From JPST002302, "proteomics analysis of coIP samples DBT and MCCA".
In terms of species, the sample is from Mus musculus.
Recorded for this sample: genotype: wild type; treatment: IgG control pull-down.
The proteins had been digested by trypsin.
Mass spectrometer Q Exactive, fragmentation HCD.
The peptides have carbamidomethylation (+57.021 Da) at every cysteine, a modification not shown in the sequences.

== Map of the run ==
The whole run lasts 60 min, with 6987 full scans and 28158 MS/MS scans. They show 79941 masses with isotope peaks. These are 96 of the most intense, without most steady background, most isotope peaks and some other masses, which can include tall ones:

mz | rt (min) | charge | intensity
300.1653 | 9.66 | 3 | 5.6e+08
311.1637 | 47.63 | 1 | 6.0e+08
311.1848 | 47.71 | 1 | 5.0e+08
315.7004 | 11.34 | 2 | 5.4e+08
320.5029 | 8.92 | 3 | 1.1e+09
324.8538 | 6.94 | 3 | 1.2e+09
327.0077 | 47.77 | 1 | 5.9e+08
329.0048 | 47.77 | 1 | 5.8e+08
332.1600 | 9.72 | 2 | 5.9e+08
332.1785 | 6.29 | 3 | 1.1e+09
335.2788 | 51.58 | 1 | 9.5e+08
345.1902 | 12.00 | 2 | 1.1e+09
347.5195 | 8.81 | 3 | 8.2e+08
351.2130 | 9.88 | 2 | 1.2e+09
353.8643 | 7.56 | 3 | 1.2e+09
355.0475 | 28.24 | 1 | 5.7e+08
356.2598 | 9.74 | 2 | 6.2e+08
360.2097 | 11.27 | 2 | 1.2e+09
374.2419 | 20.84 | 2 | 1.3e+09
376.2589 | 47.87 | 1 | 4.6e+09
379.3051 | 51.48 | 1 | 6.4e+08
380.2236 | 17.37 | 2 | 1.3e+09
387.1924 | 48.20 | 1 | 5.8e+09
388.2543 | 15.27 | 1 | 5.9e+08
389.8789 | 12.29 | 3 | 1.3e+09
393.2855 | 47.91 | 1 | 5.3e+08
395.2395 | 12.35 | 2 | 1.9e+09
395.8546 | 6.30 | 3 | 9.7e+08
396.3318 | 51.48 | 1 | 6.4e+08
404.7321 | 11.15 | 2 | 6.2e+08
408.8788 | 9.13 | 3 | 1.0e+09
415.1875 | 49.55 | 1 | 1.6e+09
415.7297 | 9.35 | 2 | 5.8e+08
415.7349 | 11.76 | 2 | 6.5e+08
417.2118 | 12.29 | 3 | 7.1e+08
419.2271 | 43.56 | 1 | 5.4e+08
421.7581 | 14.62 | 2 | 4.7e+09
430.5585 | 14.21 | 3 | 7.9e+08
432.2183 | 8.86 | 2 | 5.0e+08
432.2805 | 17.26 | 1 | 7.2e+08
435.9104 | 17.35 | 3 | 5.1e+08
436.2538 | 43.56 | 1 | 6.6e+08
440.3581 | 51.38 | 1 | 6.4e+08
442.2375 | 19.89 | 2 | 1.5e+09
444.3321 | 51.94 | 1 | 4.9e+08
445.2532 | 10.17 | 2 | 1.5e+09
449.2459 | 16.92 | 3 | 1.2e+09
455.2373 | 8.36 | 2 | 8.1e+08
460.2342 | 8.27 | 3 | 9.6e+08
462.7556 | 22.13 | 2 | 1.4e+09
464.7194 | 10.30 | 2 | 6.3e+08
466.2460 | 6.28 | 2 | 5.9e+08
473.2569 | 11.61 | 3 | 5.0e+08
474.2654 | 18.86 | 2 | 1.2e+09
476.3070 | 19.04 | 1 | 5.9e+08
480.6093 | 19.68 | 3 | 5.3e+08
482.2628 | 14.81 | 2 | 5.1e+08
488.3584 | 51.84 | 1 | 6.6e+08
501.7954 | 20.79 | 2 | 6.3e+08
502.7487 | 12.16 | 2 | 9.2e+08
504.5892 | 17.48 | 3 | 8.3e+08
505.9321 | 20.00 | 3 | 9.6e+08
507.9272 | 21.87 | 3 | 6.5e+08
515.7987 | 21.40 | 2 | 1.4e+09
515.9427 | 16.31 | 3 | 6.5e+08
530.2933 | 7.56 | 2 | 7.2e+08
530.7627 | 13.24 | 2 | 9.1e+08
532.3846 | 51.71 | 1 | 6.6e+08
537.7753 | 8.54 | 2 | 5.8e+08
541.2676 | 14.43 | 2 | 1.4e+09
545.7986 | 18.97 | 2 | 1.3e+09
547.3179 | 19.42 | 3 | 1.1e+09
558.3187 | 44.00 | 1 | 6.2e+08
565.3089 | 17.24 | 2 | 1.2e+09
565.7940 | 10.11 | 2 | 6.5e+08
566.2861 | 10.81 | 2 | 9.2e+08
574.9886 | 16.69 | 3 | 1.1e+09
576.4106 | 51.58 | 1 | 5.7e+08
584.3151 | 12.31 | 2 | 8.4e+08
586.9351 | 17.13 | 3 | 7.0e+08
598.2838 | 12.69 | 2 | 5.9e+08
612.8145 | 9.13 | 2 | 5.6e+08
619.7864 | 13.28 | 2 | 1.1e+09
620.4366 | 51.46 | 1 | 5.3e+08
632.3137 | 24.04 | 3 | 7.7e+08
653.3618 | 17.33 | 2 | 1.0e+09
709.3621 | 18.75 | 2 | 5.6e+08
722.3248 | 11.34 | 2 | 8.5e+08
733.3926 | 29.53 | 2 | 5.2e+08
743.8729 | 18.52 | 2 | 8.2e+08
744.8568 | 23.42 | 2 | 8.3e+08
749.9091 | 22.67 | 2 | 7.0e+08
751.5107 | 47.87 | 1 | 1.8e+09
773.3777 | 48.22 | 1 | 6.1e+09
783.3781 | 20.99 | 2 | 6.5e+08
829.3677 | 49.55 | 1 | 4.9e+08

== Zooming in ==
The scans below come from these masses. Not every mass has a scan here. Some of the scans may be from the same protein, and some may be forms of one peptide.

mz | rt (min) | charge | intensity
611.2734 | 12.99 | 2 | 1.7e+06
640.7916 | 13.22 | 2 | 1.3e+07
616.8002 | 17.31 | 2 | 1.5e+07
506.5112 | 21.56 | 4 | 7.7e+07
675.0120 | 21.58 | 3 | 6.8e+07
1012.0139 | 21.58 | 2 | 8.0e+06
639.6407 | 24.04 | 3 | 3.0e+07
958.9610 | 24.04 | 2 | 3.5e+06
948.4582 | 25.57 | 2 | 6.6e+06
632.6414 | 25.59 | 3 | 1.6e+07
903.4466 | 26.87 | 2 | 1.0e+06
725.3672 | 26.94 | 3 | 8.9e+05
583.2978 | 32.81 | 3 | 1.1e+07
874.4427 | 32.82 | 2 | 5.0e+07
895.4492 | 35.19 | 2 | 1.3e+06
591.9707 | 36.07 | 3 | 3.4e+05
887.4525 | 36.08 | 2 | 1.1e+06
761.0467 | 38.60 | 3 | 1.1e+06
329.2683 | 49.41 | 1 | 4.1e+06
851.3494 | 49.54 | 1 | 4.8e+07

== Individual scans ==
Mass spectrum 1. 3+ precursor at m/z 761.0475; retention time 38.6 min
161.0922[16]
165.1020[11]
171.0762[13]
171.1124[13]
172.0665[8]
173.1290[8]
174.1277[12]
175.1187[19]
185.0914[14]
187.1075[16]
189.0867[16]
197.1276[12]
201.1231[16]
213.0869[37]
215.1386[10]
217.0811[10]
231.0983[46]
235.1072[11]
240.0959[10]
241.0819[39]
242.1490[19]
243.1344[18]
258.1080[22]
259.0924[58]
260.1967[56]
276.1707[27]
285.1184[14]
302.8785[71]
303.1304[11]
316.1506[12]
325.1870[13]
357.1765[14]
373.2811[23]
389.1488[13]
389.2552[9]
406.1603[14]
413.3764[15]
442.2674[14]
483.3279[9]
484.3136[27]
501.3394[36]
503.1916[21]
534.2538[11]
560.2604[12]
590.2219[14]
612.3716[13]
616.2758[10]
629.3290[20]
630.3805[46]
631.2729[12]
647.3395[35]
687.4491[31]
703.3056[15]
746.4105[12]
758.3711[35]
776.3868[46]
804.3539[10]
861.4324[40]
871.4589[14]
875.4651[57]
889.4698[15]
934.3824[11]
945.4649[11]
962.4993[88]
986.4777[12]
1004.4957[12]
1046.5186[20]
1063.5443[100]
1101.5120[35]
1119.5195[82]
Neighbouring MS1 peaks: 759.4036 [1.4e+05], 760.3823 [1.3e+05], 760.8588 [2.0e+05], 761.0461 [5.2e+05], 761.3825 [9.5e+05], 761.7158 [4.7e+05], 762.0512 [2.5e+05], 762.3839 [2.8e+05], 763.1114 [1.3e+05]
Identified fragments: {"y2": 260.1967, "y3": 373.2811, "y4": 501.3394, "y5": 630.3805, "y7": 875.4651, "y8": 962.4993, "y9": 1063.5443, "b2": 259.0924, "b3": 406.1603, "b4": 534.2538, "b5": 647.3395, "b6": 776.3868, "b7": 889.4698, "b8": 1004.4957, "b9": 1119.5195, "b9 2+": 560.2604, "y4-H2O": 483.3279, "y4-NH3": 484.3136, "y5-H2O": 612.3716, "y8-NH3": 945.4649, "y9-NH3": 1046.5186, "b2-H2O": 241.0819, "b5-H2O": 629.3290, "b6-H2O": 758.3711, "b7-H2O": 871.4589, "b8-H2O": 986.4777, "b9-H2O": 1101.5120, "a2": 231.0983, "internal-TS-CO": 161.0922, "internal-TS-H2O": 171.0762, "internal-VT-CO": 173.1290, "internal-TS": 189.0867, "internal-VT": 201.1231, "internal-LE-CO": 215.1386, "internal-EQ-H2O": 240.0959, "internal-QI": 242.1490, "internal-LE": 243.1344, "internal-EQ": 258.1080, "internal-FK": 276.1707, "internal-TSN-H2O": 285.1184, "internal-TSN": 303.1304, "internal-DVT": 316.1506, "internal-MEQ": 389.1488, "internal-FKL": 389.2552, "internal-NMEQ": 503.1916}
Peptide: (+42.01)-SEFKLELDDVTSNMEQIIK
Certainty: probable
Could also be: nothing close

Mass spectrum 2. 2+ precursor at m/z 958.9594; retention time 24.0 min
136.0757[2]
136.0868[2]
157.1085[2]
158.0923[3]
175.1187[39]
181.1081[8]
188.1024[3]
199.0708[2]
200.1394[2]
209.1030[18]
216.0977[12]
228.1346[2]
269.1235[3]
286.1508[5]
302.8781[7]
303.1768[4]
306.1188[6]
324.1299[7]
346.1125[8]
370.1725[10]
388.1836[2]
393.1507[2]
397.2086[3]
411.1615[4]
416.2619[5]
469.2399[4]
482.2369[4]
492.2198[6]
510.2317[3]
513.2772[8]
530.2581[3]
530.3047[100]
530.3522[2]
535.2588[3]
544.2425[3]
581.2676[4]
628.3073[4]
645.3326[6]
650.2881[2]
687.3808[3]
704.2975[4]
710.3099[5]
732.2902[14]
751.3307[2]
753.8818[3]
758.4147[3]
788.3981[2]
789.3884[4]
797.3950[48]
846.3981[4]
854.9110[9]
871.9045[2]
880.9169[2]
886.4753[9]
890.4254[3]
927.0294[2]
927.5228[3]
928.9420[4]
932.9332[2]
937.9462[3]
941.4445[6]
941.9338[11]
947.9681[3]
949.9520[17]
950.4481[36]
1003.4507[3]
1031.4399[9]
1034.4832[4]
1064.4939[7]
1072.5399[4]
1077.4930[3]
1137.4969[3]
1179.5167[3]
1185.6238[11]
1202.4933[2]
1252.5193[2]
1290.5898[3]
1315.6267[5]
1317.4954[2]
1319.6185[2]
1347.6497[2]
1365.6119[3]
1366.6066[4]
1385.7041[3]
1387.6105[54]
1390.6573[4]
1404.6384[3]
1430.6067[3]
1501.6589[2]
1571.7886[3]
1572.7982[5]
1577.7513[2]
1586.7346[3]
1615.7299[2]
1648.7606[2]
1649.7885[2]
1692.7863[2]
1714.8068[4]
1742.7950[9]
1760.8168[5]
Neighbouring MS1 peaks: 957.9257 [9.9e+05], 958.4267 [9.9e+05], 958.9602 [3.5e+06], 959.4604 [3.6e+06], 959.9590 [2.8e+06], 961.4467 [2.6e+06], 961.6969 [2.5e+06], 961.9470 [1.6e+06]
Identified fragments: {"y1": 175.1187, "y2": 303.1768, "y3": 416.2619, "y4": 530.3047, "y5": 645.3326, "y6": 758.4147, "y7": 886.4753, "y9": 1072.5399, "y10": 1185.6238, "y13 2+": 753.8818, "y14 2+": 797.3950, "y15 2+": 854.9110, "y16 2+": 890.4254, "b2": 209.1030, "b3": 324.1299, "b4": 411.1615, "b5": 510.2317, "b6": 581.2676, "b7": 732.2902, "b10": 1031.4399, "b13": 1387.6105, "b14": 1501.6589, "b14 2+": 751.3307, "b16": 1742.7950, "b16 2+": 871.9045, "y1-H2O": 157.1085, "y1-NH3": 158.0923, "y2-NH3": 286.1508, "y4-NH3": 513.2772, "y5-NH3": 628.3073, "y11-NH3": 1319.6185, "y12-NH3": 1390.6573, "y14-H2O 2+": 788.3981, "y15-NH3 2+": 846.3981, "b3-H2O": 306.1188, "b4-H2O": 393.1507, "b5-H2O": 492.2198, "a2": 181.1081, "a5": 482.2369, "a7": 704.2975, "a10": 1003.4507, "a16": 1714.8068, "precursor-H2O 2+": 949.9520, "precursor-NH3 2+": 950.4481, "internal-NL-CO": 200.1394, "internal-NL": 228.1346}
Peptide: HADSVAELGEQIDNLQR with a sodium ion in place of a proton (+21.982 Da) (unlocalised)
Certainty: probable
Could also be: nothing close

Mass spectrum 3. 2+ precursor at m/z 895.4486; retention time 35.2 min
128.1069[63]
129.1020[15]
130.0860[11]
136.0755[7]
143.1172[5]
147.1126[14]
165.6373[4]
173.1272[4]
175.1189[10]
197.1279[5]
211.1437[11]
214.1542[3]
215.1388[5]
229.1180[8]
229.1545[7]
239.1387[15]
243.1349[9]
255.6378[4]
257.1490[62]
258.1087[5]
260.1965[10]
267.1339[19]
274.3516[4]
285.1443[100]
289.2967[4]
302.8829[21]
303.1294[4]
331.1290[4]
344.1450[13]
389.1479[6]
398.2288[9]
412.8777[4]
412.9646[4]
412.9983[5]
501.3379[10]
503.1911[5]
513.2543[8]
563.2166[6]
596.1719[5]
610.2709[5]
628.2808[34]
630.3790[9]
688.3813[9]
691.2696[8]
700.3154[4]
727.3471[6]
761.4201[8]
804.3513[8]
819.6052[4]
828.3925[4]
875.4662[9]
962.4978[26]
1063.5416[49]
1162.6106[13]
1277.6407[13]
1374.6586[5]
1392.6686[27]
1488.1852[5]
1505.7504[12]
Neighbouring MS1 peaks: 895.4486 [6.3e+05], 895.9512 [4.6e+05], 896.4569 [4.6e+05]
Relative to scan 1, this peptide measures about 491.24 Da lighter. Shared peaks include scan 1's y2, y4, y5, y7, y8 and y9. Shifted by that mass: that scan's b6 to 285.1443 (b2 here), b7 to 398.2288 (b3 here), b8 to 513.2543 (b4 here), b9 to 628.2808 (b5 here).
Identified fragments: {"y1": 147.1126, "y2": 260.1965, "y4": 501.3379, "y5": 630.3790, "y6": 761.4201, "y7": 875.4662, "y8": 962.4978, "y9": 1063.5416, "y10": 1162.6106, "y11": 1277.6407, "y12": 1392.6686, "y13": 1505.7504, "b2": 285.1443, "b3": 398.2288, "b4": 513.2543, "b5": 628.2808, "b6": 727.3471, "b7": 828.3925, "y1-H2O": 129.1020, "y1-NH3": 130.0860, "y12-H2O": 1374.6586, "b2-H2O": 267.1339, "b5-H2O": 610.2709, "a1": 128.1069, "a2": 257.1490, "internal-EL-CO": 215.1388, "internal-LD": 229.1180, "internal-EL": 243.1349, "internal-EQ": 258.1087, "internal-TSN": 303.1294, "internal-LDD": 344.1450, "internal-MEQ": 389.1479, "internal-NMEQ": 503.1911}
Peptide: (+42.01)-LELDDVTSNMEQIIK
Certainty: favoured
Could also be: nothing close

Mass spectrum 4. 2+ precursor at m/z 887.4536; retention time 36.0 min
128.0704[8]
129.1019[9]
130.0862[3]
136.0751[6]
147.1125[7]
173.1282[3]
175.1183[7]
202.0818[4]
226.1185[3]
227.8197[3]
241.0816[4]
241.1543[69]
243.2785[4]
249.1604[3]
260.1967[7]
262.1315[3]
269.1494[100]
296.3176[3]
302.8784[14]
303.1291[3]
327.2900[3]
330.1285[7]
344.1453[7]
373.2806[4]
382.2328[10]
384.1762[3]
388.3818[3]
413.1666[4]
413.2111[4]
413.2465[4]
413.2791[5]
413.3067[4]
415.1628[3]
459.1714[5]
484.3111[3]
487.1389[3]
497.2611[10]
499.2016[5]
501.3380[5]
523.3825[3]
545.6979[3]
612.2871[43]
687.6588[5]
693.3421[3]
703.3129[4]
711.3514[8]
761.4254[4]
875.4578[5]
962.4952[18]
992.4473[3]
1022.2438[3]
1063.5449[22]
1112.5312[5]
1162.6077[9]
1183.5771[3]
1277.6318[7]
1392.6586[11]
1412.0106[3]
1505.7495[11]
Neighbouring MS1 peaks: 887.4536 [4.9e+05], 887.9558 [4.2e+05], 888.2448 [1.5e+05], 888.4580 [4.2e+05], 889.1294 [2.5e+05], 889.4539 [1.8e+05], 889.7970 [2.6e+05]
Compared with scan 1, this peptide measures about 507.23 Da lighter. Shared peaks include that scan's y2, y3, y4, y7, y8 and y9. Moved by the same mass: scan 1's b7 to 382.2328 (b3 here), b8 to 497.2611 (b4 here), b9 to 612.2871 (b5 here).
Identified fragments: {"y1": 147.1125, "y2": 260.1967, "y3": 373.2806, "y4": 501.3380, "y6": 761.4254, "y7": 875.4578, "y8": 962.4952, "y9": 1063.5449, "y10": 1162.6077, "y11": 1277.6318, "y12": 1392.6586, "y13": 1505.7495, "b2": 269.1494, "b3": 382.2328, "b4": 497.2611, "b5": 612.2871, "b6": 711.3514, "y1-H2O": 129.1019, "y1-NH3": 130.0862, "y4-NH3": 484.3111, "b6-H2O": 693.3421, "a2": 241.1543, "internal-SN": 202.0818, "internal-TSN": 303.1291, "internal-DDV": 330.1285, "internal-LDD": 344.1453}
Peptide: (+26.02)-LELDDVTSNMEQIIK
Certainty: probable
Could also be: nothing close

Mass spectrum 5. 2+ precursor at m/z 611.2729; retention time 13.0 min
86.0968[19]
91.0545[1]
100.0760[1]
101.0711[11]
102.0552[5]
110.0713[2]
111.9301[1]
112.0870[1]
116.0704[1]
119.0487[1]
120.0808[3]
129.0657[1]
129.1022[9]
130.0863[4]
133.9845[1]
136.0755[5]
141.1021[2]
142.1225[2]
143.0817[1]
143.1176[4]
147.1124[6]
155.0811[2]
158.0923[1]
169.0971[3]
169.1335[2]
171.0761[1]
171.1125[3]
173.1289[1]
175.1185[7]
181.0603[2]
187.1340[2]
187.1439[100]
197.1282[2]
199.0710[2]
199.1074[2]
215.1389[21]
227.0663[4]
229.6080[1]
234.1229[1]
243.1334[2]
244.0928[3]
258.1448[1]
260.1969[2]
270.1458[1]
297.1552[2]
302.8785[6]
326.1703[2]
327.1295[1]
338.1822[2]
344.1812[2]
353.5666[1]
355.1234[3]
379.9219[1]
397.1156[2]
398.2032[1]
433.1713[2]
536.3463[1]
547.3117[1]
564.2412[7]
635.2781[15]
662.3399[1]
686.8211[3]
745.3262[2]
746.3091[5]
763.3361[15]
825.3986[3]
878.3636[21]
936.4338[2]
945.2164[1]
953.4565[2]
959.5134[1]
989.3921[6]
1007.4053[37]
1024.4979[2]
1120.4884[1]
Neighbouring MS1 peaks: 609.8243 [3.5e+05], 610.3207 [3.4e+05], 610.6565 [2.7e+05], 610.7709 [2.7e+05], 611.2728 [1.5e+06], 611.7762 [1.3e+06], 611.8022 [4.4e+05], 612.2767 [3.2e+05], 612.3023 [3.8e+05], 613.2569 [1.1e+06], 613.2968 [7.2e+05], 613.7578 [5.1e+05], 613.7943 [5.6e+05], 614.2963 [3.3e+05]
Identified fragments: {"y1": 175.1185, "y2": 338.1822, "y4": 564.2412, "y5": 635.2781, "y6": 763.3361, "y7": 878.3636, "y8": 1007.4053, "y9": 1120.4884, "b2": 215.1389, "b3": 344.1812, "y1-NH3": 158.0923, "y6-H2O": 745.3262, "y6-NH3": 746.3091, "y8-H2O": 989.3921, "b2-H2O": 197.1282, "b3-H2O": 326.1703, "a2": 187.1439, "internal-N(-17.03)E-CO": 199.0710, "internal-N(-17.03)E": 227.0663, "internal-LE": 243.1334, "internal-DQ": 244.0928, "imm. L/I": 86.0968, "imm. Q": 101.0711, "imm. E": 102.0552, "imm. R-NH3": 112.0870, "imm. Y": 136.0755}
Peptide: TLEDQAN(-17.03)EYR
Certainty: favoured
Could also be: nothing close

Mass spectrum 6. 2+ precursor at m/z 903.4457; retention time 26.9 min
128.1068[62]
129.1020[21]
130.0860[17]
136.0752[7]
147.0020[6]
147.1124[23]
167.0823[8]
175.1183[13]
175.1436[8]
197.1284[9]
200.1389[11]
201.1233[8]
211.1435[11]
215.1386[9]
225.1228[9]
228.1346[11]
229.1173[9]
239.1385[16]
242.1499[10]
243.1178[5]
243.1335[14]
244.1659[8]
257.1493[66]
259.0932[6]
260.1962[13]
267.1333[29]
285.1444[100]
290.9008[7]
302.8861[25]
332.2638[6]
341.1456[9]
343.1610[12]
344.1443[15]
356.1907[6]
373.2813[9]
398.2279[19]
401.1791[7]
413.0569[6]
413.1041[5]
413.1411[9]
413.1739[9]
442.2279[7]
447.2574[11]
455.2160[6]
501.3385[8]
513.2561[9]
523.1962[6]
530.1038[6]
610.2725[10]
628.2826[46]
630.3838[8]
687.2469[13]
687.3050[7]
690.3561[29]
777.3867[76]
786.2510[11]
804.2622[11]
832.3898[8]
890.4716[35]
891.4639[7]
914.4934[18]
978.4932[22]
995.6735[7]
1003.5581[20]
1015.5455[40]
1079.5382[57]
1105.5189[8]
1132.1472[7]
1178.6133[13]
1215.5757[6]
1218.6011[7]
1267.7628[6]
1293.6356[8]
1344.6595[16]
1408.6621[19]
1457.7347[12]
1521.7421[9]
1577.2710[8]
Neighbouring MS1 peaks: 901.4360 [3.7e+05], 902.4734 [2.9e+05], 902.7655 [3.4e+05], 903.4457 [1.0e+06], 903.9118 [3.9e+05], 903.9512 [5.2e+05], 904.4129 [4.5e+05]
Compared with scan 1, this peptide measures about 475.24 Da lighter. Recurring here: that scan's y2, y3, y4 and y5.
Identified fragments: {"y1": 147.1124, "y2": 260.1962, "y3": 373.2813, "y4": 501.3385, "y5": 630.3838, "y7": 891.4639, "y8": 978.4932, "y9": 1079.5382, "y10": 1178.6133, "y11": 1293.6356, "y12": 1408.6621, "y13": 1521.7421, "b2": 285.1444, "b3": 398.2279, "b4": 513.2561, "b5": 628.2826, "y1-H2O": 129.1020, "y1-NH3": 130.0860, "y8-CH4SO": 914.4934, "y9-CH4SO": 1015.5455, "y12-CH4SO": 1344.6595, "b2-H2O": 267.1333, "b5-H2O": 610.2725, "a1": 128.1068, "a2": 257.1493, "internal-VT": 201.1233, "internal-EL-CO": 215.1386, "internal-EL-H2O": 225.1228, "internal-LD": 229.1173, "internal-QI": 242.1499, "internal-EL": 243.1335, "internal-LDD": 344.1443}
Peptide: (+42.01)-LELDDVTSNM(+15.99)EQIIK
Certainty: favoured
Could also be: nothing close

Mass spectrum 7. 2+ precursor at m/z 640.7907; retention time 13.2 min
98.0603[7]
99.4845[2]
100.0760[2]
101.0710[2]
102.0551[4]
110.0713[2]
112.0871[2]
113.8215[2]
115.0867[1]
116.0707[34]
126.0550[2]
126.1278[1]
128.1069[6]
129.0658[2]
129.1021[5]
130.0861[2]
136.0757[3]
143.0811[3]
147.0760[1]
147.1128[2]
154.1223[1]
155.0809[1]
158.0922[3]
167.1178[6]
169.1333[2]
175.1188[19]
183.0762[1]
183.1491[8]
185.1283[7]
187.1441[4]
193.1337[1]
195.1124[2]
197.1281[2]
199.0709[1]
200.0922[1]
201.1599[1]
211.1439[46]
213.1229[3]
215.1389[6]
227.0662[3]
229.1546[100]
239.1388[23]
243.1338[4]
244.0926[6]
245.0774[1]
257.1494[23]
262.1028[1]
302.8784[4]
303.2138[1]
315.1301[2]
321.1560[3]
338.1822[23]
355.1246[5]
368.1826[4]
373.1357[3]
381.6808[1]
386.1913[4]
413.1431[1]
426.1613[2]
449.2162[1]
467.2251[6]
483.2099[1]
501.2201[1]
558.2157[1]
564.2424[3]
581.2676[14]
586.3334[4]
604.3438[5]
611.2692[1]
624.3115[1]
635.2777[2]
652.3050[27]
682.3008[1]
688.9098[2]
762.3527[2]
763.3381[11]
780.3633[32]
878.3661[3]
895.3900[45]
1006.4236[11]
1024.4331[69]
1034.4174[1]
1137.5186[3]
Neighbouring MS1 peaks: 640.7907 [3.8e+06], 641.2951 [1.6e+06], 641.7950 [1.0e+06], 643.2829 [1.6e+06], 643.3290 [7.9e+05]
Identified fragments: {"y1": 175.1188, "y2": 338.1822, "y3": 467.2251, "y4": 581.2676, "y5": 652.3050, "y6": 780.3633, "y7": 895.3900, "y8": 1024.4331, "y9": 1137.5186, "b2": 257.1494, "b3": 386.1913, "b4": 501.2201, "y1-NH3": 158.0922, "y2-NH3": 321.1560, "y3-H2O": 449.2162, "y4-NH3": 564.2424, "y5-NH3": 635.2777, "y6-H2O": 762.3527, "y6-NH3": 763.3381, "y6-H2O 2+": 381.6808, "y7-NH3": 878.3661, "y8-H2O": 1006.4236, "b2-H2O": 239.1388, "b3-H2O": 368.1826, "b4-H2O": 483.2099, "b5-H2O": 611.2692, "b6-H2O": 682.3008, "a1": 116.0707, "a2": 229.1546, "internal-LE-CO": 215.1389, "internal-ED-H2O": 227.0662, "internal-LE": 243.1338, "internal-DQ": 244.0926, "internal-ED": 245.0774, "internal-DQA": 315.1301, "internal-EDQ-H2O": 355.1246, "internal-EDQ": 373.1357, "imm. Q": 101.0710, "imm. E": 102.0551, "imm. R-NH3": 112.0871, "imm. Y": 136.0757}
Peptide: (+42.01)-TLEDQANEYR
Certainty: probable
Could also be: nothing close

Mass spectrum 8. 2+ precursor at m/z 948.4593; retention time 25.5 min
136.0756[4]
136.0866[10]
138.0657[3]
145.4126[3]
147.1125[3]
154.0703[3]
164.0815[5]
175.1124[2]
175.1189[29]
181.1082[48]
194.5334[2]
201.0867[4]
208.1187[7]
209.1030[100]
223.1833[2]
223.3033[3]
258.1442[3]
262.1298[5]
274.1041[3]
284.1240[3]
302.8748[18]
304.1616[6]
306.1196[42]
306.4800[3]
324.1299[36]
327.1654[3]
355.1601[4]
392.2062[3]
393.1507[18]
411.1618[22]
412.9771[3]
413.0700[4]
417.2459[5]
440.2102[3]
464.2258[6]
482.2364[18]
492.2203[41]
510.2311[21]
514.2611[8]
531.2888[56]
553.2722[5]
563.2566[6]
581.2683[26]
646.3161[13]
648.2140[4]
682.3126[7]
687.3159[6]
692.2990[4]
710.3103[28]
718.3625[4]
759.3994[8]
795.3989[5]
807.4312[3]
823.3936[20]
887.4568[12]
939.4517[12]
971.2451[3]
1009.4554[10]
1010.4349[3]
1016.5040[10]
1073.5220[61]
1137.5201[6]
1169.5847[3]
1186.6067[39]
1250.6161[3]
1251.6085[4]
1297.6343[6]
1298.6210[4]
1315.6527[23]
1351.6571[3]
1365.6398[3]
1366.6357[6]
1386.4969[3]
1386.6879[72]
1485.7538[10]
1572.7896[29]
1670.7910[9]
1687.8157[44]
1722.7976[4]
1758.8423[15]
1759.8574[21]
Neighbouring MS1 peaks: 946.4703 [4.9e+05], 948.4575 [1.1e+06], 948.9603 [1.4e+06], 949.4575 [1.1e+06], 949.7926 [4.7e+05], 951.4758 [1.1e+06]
Compared with scan 2, this peptide measures about 21.00 Da lighter. Shared peaks include that scan's b2, b3, b4, b5, b6 and y1.
Identified fragments: {"y1": 175.1189, "y2": 304.1616, "y3": 417.2459, "y4": 531.2888, "y5": 646.3161, "y6": 759.3994, "y7": 887.4568, "y8": 1016.5040, "y9": 1073.5220, "y10": 1186.6067, "y11": 1315.6527, "y12": 1386.6879, "y13": 1485.7538, "y14": 1572.7896, "y15": 1687.8157, "y16": 1758.8423, "b2": 209.1030, "b3": 324.1299, "b4": 411.1618, "b5": 510.2311, "b6": 581.2683, "b7": 710.3103, "b8": 823.3936, "b10": 1009.4554, "b11": 1137.5201, "b13": 1365.6398, "y4-NH3": 514.2611, "y10-NH3": 1169.5847, "y11-H2O": 1297.6343, "y11-NH3": 1298.6210, "y15-NH3": 1670.7910, "b3-H2O": 306.1196, "b4-H2O": 393.1507, "b5-H2O": 492.2203, "b6-H2O": 563.2566, "b7-H2O": 692.2990, "a2": 181.1082, "a5": 482.2364, "a6": 553.2722, "a7": 682.3126, "a8": 795.3989, "precursor-H2O 2+": 939.4517, "internal-AE": 201.0867, "internal-SVA": 258.1442, "internal-ADS": 274.1041, "y16 isotope": 1759.8574}
Peptide: HADSVAELGEQIDNLQ(+0.98)R
Certainty: secure
Could also be: nothing close

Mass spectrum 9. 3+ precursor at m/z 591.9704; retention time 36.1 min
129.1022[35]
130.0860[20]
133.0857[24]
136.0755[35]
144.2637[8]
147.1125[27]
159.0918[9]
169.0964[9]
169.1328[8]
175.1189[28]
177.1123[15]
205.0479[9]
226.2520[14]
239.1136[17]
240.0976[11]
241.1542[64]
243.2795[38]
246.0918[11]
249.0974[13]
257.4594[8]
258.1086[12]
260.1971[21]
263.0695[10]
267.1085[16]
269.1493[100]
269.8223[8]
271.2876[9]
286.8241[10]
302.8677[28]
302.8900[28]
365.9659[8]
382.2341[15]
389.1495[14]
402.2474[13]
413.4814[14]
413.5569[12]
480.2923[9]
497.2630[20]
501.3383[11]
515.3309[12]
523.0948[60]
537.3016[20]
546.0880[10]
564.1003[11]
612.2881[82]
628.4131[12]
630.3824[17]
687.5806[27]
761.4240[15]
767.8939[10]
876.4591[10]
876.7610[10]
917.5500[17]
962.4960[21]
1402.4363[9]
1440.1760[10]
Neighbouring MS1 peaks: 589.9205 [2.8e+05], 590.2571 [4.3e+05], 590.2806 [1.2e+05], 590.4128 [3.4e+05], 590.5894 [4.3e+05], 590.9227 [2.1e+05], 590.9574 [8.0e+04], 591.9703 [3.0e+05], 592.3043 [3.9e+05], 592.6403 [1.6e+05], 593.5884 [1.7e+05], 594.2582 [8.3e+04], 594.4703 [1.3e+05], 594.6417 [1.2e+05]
The same neutral mass as scan 4, in a different charge state and at about the same time. The peaks in common include scan 4's b3, b4, b5, y1, y2, y4, y6 and y8.
Identified fragments: {"y1": 147.1125, "y2": 260.1971, "y4": 501.3383, "y5": 630.3824, "y6": 761.4240, "y8": 962.4960, "b2": 269.1493, "b3": 382.2341, "b4": 497.2630, "b5": 612.2881, "y1-H2O": 129.1022, "y1-NH3": 130.0860, "a2": 241.1542, "internal-MEQ": 389.1495}
Peptide: (+26.02)-LELDDVTSNMEQIIK
Certainty: probable
Could also be: nothing close

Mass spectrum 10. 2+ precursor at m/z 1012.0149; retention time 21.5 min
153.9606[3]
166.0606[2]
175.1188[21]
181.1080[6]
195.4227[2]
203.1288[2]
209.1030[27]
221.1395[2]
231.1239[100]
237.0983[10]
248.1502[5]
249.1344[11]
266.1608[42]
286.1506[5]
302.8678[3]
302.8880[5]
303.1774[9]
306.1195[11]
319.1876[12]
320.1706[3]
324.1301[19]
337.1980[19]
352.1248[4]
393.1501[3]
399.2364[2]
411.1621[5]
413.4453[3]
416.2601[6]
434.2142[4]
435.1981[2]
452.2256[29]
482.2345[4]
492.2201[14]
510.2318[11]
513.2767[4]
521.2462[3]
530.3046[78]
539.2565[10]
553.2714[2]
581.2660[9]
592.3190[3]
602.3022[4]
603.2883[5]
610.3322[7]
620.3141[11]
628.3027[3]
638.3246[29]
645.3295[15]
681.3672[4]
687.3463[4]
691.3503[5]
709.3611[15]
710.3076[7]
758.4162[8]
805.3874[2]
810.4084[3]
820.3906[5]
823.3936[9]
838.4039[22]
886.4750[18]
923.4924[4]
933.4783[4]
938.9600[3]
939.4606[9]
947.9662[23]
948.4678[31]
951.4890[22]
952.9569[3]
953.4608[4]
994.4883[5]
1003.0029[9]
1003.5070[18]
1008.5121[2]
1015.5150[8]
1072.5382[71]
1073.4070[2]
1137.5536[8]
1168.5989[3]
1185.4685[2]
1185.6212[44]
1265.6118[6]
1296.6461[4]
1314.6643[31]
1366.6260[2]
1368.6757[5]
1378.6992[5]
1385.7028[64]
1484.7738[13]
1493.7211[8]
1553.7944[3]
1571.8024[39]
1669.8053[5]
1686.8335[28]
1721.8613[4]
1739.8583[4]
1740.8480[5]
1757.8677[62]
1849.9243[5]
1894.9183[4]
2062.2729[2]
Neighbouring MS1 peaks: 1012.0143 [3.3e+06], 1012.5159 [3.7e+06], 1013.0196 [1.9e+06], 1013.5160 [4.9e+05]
Compared with scan 2, the neutral mass is about 106.11 Da heavier. The peaks in common include that scan's y2, y3, y4, y5, y6, y7, y9 and y10. Moved by the same mass: scan 2's b7 to 838.4039 (b8 here), b10 to 1137.5536 (b11 here), b13 to 1493.7211 (b14 here).
Identified fragments: {"y1": 175.1188, "y2": 303.1774, "y3": 416.2601, "y4": 530.3046, "y5": 645.3295, "y6": 758.4162, "y7": 886.4750, "y8": 1015.5150, "y9": 1072.5382, "y10": 1185.6212, "y11": 1314.6643, "y12": 1385.7028, "y13": 1484.7738, "y14": 1571.8024, "y15": 1686.8335, "y16": 1757.8677, "y17": 1894.9183, "y17 2+": 947.9662, "b2": 266.1608, "b3": 337.1980, "b4": 452.2256, "b5": 539.2565, "b6": 638.3246, "b7": 709.3611, "b8": 838.4039, "b9": 951.4890, "b10": 1008.5121, "b11": 1137.5536, "b12": 1265.6118, "b13": 1378.6992, "b14": 1493.7211, "y2-NH3": 286.1506, "y3-NH3": 399.2364, "y4-NH3": 513.2767, "y5-NH3": 628.3027, "y10-NH3": 1168.5989, "y11-H2O": 1296.6461, "y12-NH3": 1368.6757, "y14-H2O": 1553.7944, "y15-NH3": 1669.8053, "y16-H2O": 1739.8583, "y16-NH3": 1740.8480, "y17-H2O 2+": 938.9600, "y17-NH3 2+": 939.4606, "b2-H2O": 248.1502, "b2-NH3": 249.1344, "b3-H2O": 319.1876, "b3-NH3": 320.1706, "b4-H2O": 434.2142, "b4-NH3": 435.1981, "b5-H2O": 521.2462, "b6-H2O": 620.3141, "b7-H2O": 691.3503, "b8-H2O": 820.3906, "b9-H2O": 933.4783, "a6": 610.3322, "a7": 681.3672, "a8": 810.4084, "a9": 923.4924, "precursor-H2O 2+": 1003.0029, "precursor-NH3 2+": 1003.5070, "internal-HA-CO": 181.1080, "internal-HA": 209.1030, "internal-HAD": 324.1301, "internal-HADS": 411.1621, "y17 2+ isotope": 948.4678}
Peptide: KHADSVAELGEQIDNLQR
Certainty: secure
Could also be: nothing close

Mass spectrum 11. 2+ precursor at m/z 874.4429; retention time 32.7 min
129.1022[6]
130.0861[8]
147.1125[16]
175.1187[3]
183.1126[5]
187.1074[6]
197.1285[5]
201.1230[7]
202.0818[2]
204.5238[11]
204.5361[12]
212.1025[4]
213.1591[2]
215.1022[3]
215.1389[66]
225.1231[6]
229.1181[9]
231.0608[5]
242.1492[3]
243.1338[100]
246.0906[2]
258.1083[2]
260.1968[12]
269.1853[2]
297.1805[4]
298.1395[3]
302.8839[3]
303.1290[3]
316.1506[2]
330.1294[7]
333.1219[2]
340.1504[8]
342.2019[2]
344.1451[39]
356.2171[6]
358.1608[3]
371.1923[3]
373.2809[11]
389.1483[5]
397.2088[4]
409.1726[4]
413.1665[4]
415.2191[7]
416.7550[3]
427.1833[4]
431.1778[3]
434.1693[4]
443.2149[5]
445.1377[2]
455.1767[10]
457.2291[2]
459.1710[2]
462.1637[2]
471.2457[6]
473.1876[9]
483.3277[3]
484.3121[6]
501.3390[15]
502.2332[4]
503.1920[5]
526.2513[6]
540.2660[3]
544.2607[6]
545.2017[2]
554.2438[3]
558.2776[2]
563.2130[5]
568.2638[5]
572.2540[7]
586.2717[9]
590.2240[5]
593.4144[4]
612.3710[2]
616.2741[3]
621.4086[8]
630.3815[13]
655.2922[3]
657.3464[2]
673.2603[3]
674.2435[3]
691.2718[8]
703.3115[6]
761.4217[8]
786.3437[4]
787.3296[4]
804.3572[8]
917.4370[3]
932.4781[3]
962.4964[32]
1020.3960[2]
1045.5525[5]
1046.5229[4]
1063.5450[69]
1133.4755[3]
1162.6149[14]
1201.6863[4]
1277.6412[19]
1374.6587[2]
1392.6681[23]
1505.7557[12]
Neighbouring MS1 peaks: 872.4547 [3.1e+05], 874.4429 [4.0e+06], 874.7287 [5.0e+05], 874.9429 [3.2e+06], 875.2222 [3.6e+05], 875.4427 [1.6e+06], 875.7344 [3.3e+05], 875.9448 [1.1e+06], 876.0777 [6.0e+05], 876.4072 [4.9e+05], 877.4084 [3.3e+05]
Against scan 9, the neutral mass is about 26.02 Da lighter. The peaks in common include that scan's y1, y2, y4, y5, y6 and y8. Moved by the same mass: scan 9's b2 to 243.1338, b3 to 356.2171, b4 to 471.2457, b5 to 586.2717.
Identified fragments: {"y1": 147.1125, "y2": 260.1968, "y3": 373.2809, "y4": 501.3390, "y5": 630.3815, "y6": 761.4217, "y8": 962.4964, "y9": 1063.5450, "y10": 1162.6149, "y11": 1277.6412, "y12": 1392.6681, "y13": 1505.7557, "b2": 243.1338, "b3": 356.2171, "b4": 471.2457, "b5": 586.2717, "y1-H2O": 129.1022, "y1-NH3": 130.0861, "y4-H2O": 483.3277, "y4-NH3": 484.3121, "y5-H2O": 612.3710, "y9-NH3": 1046.5229, "y12-H2O": 1374.6587, "b2-H2O": 225.1231, "b5-H2O": 568.2638, "a2": 215.1389, "a5": 558.2776, "internal-VT-H2O": 183.1126, "internal-DV-CO": 187.1074, "internal-VT": 201.1230, "internal-SN": 202.0818, "internal-DV": 215.1022, "internal-LD": 229.1181, "internal-DD": 231.0608, "internal-QI": 242.1492, "internal-NM": 246.0906, "internal-EQ": 258.1083, "internal-DVT-H2O": 298.1395, "internal-TSN": 303.1290, "internal-DVT": 316.1506, "internal-DDV": 330.1294, "internal-SNM": 333.1219, "internal-ELD-H2O": 340.1504, "internal-LDD": 344.1451, "internal-ELD": 358.1608, "internal-EQI": 371.1923, "internal-MEQ": 389.1483, "internal-DDVT": 431.1778, "internal-TSNM": 434.1693, "internal-LDDV": 443.2149, "internal-SNME": 462.1637, "internal-ELDD": 473.1876, "internal-MEQI": 502.2332, "internal-NMEQ": 503.1920}
Peptide: LELDDVTSNMEQIIK
Certainty: secure
Could also be: nothing close

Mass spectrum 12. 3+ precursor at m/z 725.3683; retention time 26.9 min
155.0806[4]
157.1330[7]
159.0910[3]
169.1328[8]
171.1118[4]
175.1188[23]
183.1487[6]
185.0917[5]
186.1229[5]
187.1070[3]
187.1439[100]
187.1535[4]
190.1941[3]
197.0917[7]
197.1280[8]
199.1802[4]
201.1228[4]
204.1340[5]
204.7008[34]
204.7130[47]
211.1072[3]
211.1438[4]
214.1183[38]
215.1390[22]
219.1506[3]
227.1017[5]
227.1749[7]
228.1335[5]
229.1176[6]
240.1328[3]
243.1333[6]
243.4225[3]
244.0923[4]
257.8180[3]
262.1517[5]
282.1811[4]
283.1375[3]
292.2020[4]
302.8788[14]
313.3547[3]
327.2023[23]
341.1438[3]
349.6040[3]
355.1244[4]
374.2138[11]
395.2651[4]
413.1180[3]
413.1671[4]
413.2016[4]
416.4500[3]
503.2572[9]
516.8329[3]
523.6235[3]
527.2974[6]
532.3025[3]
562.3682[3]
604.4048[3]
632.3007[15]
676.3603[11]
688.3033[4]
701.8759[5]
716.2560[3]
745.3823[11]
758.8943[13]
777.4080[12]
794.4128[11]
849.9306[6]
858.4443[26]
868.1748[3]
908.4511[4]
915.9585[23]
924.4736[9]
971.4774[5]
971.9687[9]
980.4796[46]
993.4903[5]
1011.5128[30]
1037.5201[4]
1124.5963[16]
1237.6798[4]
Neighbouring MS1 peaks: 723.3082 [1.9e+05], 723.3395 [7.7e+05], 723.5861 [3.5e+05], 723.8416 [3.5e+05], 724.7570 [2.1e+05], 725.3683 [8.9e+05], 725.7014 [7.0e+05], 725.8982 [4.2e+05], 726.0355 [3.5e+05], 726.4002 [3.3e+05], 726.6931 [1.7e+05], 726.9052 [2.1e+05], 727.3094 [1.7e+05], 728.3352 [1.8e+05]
Identified fragments: {"y1": 175.1188, "y3": 374.2138, "y4": 503.2572, "y5": 632.3007, "y6": 745.3823, "y11 2+": 701.8759, "y12 2+": 758.8943, "y13 2+": 794.4128, "y14 2+": 858.4443, "y15 2+": 915.9585, "y16 2+": 980.4796, "b2": 215.1390, "y14-NH3 2+": 849.9306, "y16-H2O 2+": 971.4774, "y16-NH3 2+": 971.9687, "b2-H2O": 197.1280, "a2": 187.1439, "internal-LE": 243.1333, "internal-DQ": 244.0923}
Peptide: TLEDQANE(-18.01)YRVKLEEAQR
Certainty: favoured
Could also be: nothing close

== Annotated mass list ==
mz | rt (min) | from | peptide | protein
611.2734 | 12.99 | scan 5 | TLEDQAN(-17.03)EYR (uncertain) | Myh6, if the peptide is right
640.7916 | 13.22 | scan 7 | (+42.01)-TLEDQANEYR | Myh6
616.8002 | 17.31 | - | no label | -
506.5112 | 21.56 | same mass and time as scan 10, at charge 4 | KHADSVAELGEQIDNLQR | Myh6 (or a close relative)
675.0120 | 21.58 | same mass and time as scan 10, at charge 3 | KHADSVAELGEQIDNLQR | Myh6 (or a close relative)
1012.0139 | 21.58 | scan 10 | KHADSVAELGEQIDNLQR | Myh6 (or a close relative)
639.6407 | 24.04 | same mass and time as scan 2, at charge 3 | HADSVAELGEQIDNLQR with a sodium ion in place of a proton (+21.982 Da) (unlocalised) | Myh6 (or a close relative)
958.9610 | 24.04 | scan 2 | HADSVAELGEQIDNLQR with a sodium ion in place of a proton (+21.982 Da) (unlocalised) | Myh6 (or a close relative)
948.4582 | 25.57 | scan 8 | HADSVAELGEQIDNLQ(+0.98)R | Myh6 (or a close relative)
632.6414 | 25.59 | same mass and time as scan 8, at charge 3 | HADSVAELGEQIDNLQ(+0.98)R | Myh6 (or a close relative)
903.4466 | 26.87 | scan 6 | (+42.01)-LELDDVTSNM(+15.99)EQIIK (uncertain) | Myh6 (or a close relative), if the peptide is right
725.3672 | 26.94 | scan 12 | TLEDQANE(-18.01)YRVKLEEAQR (uncertain) | Myh6, if the peptide is right
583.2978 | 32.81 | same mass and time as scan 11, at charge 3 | LELDDVTSNMEQIIK | Myh6 (or a close relative)
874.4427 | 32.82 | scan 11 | LELDDVTSNMEQIIK | Myh6 (or a close relative)
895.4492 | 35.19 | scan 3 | (+42.01)-LELDDVTSNMEQIIK (uncertain) | Myh6 (or a close relative), if the peptide is right
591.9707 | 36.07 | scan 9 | (+26.02)-LELDDVTSNMEQIIK | Myh6 (or a close relative)
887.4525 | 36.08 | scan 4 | (+26.02)-LELDDVTSNMEQIIK | Myh6 (or a close relative)
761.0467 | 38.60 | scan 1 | (+42.01)-SEFKLELDDVTSNMEQIIK | Myh6 (or a close relative)
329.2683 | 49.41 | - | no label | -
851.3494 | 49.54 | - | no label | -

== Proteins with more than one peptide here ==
- Scans 1, 2, 4, 7, 8, 9, 10 and 11: 5 peptides of Myosin-6 (Myh6, Q02566). These scans cover residues 1197-1214, 1224-1242 and 1253-1262 of its 1938 residues. 4 of the peptides could also come from a close relative. Scans 3, 5, 6 and 12 may belong here too.